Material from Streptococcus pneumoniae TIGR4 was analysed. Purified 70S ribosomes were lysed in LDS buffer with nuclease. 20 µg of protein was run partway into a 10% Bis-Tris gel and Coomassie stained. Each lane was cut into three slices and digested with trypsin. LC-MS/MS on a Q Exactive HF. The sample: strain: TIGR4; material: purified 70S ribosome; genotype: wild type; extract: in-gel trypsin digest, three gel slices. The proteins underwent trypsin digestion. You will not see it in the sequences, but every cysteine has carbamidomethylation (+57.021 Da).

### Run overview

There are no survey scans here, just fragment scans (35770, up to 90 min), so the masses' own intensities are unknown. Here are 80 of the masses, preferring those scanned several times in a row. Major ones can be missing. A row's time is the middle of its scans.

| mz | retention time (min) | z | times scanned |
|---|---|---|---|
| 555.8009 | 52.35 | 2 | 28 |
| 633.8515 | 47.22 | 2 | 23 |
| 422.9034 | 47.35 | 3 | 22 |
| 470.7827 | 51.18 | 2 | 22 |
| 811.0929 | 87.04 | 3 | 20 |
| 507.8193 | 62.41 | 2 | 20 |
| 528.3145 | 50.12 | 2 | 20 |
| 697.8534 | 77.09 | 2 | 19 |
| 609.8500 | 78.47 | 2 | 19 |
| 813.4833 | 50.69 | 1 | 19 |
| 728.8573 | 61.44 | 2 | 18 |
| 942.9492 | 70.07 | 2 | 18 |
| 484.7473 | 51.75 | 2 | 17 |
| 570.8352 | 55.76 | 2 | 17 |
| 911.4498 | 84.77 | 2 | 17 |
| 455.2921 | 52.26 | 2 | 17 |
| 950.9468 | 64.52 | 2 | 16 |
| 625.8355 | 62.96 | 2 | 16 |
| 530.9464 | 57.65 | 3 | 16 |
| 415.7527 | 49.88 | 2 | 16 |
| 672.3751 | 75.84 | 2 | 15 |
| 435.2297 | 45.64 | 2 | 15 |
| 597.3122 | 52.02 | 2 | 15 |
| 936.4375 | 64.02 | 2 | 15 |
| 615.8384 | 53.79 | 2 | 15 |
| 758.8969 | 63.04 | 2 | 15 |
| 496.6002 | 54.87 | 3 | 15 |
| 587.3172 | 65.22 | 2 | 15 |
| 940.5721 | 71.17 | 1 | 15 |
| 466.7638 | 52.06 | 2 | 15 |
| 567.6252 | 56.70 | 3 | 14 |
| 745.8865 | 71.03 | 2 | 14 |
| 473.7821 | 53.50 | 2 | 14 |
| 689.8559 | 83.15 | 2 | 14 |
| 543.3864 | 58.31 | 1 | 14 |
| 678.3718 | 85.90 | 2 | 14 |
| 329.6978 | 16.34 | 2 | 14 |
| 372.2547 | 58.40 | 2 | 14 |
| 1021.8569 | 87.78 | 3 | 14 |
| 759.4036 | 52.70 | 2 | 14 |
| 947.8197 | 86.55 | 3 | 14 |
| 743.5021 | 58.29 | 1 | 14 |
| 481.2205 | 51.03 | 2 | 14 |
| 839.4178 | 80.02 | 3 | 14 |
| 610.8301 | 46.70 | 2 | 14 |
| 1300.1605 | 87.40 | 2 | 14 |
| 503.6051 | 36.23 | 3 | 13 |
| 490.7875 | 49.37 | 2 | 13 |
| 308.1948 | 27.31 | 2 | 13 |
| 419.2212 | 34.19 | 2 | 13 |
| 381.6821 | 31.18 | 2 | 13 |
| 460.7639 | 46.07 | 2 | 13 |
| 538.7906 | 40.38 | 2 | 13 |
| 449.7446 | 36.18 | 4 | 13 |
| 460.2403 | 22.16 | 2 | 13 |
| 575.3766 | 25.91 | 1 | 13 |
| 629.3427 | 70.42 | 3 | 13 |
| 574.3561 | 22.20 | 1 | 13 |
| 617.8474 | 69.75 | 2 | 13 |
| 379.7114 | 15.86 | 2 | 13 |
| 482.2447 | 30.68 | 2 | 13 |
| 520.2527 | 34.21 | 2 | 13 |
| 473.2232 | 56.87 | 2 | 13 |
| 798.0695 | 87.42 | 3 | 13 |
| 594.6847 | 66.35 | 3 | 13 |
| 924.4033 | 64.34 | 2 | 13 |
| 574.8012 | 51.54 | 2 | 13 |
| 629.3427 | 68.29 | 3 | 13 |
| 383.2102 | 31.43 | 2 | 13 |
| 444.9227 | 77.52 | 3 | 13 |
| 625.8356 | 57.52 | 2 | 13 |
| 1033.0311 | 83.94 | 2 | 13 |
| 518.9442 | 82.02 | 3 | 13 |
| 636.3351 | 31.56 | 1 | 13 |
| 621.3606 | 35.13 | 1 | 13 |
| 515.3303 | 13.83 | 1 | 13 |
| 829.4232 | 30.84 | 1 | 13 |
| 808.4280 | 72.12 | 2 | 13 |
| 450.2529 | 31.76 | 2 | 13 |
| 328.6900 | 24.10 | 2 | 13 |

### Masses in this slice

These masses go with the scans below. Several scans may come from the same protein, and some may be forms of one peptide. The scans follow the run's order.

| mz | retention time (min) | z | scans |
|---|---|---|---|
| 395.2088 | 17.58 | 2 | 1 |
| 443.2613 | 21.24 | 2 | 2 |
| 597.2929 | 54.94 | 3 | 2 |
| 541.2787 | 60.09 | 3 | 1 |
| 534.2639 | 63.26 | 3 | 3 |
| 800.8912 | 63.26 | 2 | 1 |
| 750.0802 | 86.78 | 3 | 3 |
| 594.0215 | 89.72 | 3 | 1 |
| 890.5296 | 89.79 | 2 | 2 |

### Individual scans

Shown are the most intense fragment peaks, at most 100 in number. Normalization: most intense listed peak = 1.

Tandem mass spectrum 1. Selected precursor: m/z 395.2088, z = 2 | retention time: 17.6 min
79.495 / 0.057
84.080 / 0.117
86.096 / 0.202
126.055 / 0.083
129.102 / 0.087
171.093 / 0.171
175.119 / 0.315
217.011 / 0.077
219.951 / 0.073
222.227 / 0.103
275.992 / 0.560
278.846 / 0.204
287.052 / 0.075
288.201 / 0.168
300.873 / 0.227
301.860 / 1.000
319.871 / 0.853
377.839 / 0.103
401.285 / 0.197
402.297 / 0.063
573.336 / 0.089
Identified fragments:
175.119 → y1
86.096 → imm. L/I
401.285 → y3
288.201 → y2
573.336 → y5
Best candidate: ESGDLIR (0.98)

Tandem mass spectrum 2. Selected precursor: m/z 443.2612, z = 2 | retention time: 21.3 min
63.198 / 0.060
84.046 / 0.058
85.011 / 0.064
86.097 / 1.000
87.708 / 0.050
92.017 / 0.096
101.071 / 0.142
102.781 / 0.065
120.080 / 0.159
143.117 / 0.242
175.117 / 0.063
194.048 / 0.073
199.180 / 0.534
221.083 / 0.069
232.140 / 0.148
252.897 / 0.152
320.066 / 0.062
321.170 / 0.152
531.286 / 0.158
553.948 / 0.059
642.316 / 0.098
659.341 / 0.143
Identified fragments:
86.097 → imm. L/I
199.180 → a2
531.286 → y5
321.170 → y6-H2O(2+)
232.140 → y2
659.341 → y6
101.071 → imm. Q
642.316 → y6-NH3
175.117 → y1
84.046 → imm. E-H2O
Best candidate: IIQGIEGR (0.99)

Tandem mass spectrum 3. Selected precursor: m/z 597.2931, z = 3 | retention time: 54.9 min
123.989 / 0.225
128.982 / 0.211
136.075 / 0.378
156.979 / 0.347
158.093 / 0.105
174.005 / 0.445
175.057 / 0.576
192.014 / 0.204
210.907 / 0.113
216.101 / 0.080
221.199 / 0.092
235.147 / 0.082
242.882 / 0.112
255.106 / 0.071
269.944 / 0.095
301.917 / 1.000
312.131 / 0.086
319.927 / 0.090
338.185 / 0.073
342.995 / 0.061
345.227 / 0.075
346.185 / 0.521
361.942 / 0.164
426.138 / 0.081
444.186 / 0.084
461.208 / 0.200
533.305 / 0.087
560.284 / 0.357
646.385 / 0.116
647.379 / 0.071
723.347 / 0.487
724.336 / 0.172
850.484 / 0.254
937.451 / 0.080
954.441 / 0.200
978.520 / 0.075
Identified fragments:
346.185 → y3
723.347 → y6
136.075 → imm. Y
560.284 → y5
461.208 → y4
954.441 → b9
158.093 → y1-NH3
444.186 → y4-NH3
Best candidate: IAGHFNAQDIYVDGNR (0.90)

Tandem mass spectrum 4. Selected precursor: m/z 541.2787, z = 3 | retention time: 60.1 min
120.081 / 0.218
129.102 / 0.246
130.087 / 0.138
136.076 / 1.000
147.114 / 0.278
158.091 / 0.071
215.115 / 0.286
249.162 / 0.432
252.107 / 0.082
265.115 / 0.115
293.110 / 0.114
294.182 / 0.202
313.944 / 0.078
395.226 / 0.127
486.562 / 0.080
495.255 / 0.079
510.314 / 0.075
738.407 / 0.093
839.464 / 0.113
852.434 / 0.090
Identified fragments:
136.076 → imm. Y
249.162 → a2
147.114 → y1
129.102 → y1-H2O
120.081 → imm. F
294.182 → y2
130.087 → y1-NH3
395.226 → y3
738.407 → y6
852.434 → y7
252.107 → internal NH
495.255 → y8(2+)
Best candidate: LYEINHNTELTFK (0.99)

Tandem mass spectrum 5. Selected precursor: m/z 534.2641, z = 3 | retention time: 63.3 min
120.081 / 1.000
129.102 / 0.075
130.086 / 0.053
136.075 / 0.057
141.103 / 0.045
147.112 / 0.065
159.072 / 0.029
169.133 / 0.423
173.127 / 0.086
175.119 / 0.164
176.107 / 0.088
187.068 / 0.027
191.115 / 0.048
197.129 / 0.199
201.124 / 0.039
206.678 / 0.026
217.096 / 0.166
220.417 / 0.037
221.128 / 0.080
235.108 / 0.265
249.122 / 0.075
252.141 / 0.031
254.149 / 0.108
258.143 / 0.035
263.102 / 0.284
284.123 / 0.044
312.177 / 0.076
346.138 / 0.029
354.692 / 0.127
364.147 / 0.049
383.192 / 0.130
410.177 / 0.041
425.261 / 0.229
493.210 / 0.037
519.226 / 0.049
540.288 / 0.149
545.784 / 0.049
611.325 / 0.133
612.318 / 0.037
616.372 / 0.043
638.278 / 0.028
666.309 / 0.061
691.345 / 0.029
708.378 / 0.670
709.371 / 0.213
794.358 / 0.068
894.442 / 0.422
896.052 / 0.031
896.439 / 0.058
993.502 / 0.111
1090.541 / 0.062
Identified fragments:
120.081 → imm. F
708.378 → y6
169.133 → internal PV-CO
894.442 → y8
263.102 → b2
235.108 → a2
425.261 → y3
197.129 → internal PV
175.119 → y1
540.288 → y4
611.325 → y5
383.192 → internal PVGE
354.692 → y6(2+)
993.502 → y9
254.149 → internal PVG
221.128 → internal FT-CO
312.177 → y2
249.122 → internal FT
364.147 → internal DFT
545.784 → y10(2+)
284.123 → internal GEP
493.210 → b4-H2O
346.138 → internal DFT-H2O
691.345 → y6-NH3
Best candidate: FDFTPVGEPADLHR (0.99)

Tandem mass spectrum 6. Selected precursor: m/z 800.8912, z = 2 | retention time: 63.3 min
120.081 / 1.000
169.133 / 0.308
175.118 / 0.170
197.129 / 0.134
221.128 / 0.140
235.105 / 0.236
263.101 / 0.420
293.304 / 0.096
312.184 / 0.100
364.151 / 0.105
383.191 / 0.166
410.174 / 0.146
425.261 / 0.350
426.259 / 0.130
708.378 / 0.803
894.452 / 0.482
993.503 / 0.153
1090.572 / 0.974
Same neutral mass as scan 5, at another charge and at about the same time. Shared peaks include scan 5's b2, y1, y2, y3, y6, y8 and y9.
Identified fragments:
120.081 → imm. F
1090.572 → y10
708.378 → y6
894.452 → y8
263.101 → b2
425.261 → y3
169.133 → internal PV-CO
235.105 → a2
175.118 → y1
383.191 → internal PVGE
993.503 → y9
410.174 → b3
197.129 → internal PV
364.151 → internal DFT
312.184 → y2
Best candidate: FDFTPVGEPADLHR (0.99)

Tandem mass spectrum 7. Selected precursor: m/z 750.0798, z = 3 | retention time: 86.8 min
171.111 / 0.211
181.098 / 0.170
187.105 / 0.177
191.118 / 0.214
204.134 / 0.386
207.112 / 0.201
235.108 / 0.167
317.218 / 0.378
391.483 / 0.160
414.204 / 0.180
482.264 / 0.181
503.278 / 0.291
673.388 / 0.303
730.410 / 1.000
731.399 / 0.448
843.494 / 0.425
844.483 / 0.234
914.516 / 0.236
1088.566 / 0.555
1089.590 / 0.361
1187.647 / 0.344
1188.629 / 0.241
Identified fragments:
730.410 → y8
1088.566 → b10
843.494 → y9
204.134 → y2
317.218 → y3
1187.647 → b11
673.388 → y7
503.278 → y5
914.516 → y10
171.111 → internal IG
207.112 → a2
187.105 → y2-NH3
235.108 → b2
Best candidate: AYTLKPEEVGVFAIGGLGEIGK (0.90)

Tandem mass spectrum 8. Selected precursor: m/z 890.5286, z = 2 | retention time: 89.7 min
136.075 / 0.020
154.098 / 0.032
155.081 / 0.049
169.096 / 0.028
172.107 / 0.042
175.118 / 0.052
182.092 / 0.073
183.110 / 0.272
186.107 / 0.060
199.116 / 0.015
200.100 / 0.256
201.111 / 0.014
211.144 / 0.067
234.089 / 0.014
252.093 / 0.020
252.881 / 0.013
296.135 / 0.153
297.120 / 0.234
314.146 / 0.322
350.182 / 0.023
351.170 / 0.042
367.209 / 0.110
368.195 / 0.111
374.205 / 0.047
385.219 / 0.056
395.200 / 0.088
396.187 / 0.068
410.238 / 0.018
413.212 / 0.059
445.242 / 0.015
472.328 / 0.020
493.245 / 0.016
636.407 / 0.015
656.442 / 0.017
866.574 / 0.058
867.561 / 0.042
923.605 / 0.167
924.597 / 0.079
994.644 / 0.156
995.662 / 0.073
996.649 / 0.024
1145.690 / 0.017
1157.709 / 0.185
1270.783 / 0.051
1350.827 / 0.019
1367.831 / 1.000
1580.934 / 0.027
Identified fragments:
1367.831 → y13
314.146 → b3
200.100 → b2
297.120 → b3-NH3
1157.709 → y11
923.605 → y9
994.644 → y10
296.135 → b3-H2O
395.200 → b4-H2O
182.092 → b2-H2O
396.187 → b4-NH3
211.144 → internal PI
413.212 → b4
866.574 → y8
385.219 → a4
175.118 → y1
1270.783 → y12
155.081 → internal GP
374.205 → internal PIY
172.107 → a2
1580.934 → y15
136.075 → imm. Y
472.328 → y4
1350.827 → y13-NH3
656.442 → y6
493.245 → b5-NH3
445.242 → internal PIYA
Best candidate: QANVPIYAGPLALALIR (0.99)

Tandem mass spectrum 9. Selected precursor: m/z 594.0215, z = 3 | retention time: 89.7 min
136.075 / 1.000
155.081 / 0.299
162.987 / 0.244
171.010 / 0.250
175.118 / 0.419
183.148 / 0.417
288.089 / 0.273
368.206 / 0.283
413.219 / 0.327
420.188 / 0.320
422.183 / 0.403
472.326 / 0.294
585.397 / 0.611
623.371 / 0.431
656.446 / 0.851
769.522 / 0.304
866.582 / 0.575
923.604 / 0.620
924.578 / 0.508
The same neutral mass as scan 8, at another charge and at about the same time. Shared peaks include scan 8's b4, y1, y4, y6, y8 and y9.
Identified fragments:
136.075 → imm. Y
656.446 → y6
923.604 → y9
585.397 → y5
866.582 → y8
175.118 → y1
413.219 → b4
769.522 → y7
155.081 → internal GP
472.326 → y4
Best candidate: QANVPIYAGPLALALIR (0.99)

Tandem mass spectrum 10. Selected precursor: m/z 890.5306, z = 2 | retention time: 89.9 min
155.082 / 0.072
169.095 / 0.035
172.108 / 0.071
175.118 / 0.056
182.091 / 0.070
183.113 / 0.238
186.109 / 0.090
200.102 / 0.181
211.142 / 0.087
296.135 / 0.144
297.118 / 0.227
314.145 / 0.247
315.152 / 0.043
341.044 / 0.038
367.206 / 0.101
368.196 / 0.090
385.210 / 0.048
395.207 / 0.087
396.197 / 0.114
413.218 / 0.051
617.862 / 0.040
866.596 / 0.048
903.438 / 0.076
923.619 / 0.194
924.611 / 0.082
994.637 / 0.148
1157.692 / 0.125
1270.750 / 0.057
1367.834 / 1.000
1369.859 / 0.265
The same precursor as scan 8 and at about the same time. Shared peaks include scan 8's b2, b3, b4, y1, y10, y11 and y13.
Identified fragments:
1367.834 → y13
314.145 → b3
297.118 → b3-NH3
200.102 → b2
994.637 → y10
296.135 → b3-H2O
1157.692 → y11
395.207 → b4-H2O
211.142 → internal PI
155.082 → internal GP
172.108 → a2
182.091 → b2-H2O
175.118 → y1
413.218 → b4
Best candidate: QANVPIYAGPLALALIR (0.99)

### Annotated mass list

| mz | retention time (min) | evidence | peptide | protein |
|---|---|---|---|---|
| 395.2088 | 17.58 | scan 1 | ESGDLIR | rnj |
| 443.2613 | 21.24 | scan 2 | IIQGIEGR | rnj |
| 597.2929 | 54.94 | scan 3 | IAGHFNAQDIYVDGNR | rnj |
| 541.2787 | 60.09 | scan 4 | LYEINHNTELTFK | rnj |
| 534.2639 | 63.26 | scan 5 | FDFTPVGEPADLHR | rnj |
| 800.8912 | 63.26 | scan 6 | FDFTPVGEPADLHR | rnj |
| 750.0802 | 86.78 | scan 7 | AYTLKPEEVGVFAIGGLGEIGK | rnj |
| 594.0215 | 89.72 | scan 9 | QANVPIYAGPLALALIR | rnj |
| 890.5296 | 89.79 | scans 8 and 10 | QANVPIYAGPLALALIR | rnj |

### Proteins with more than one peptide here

- Scans 1, 2, 3, 4, 5, 6, 7, 8, 9 and 10: 7 peptides of Ribonuclease J (rnj, A0A0H2UN05). These scans cover residues 2-23, 90-106, 120-132, 168-181, 219-226, 432-447 and 497-503 of its 559 residues.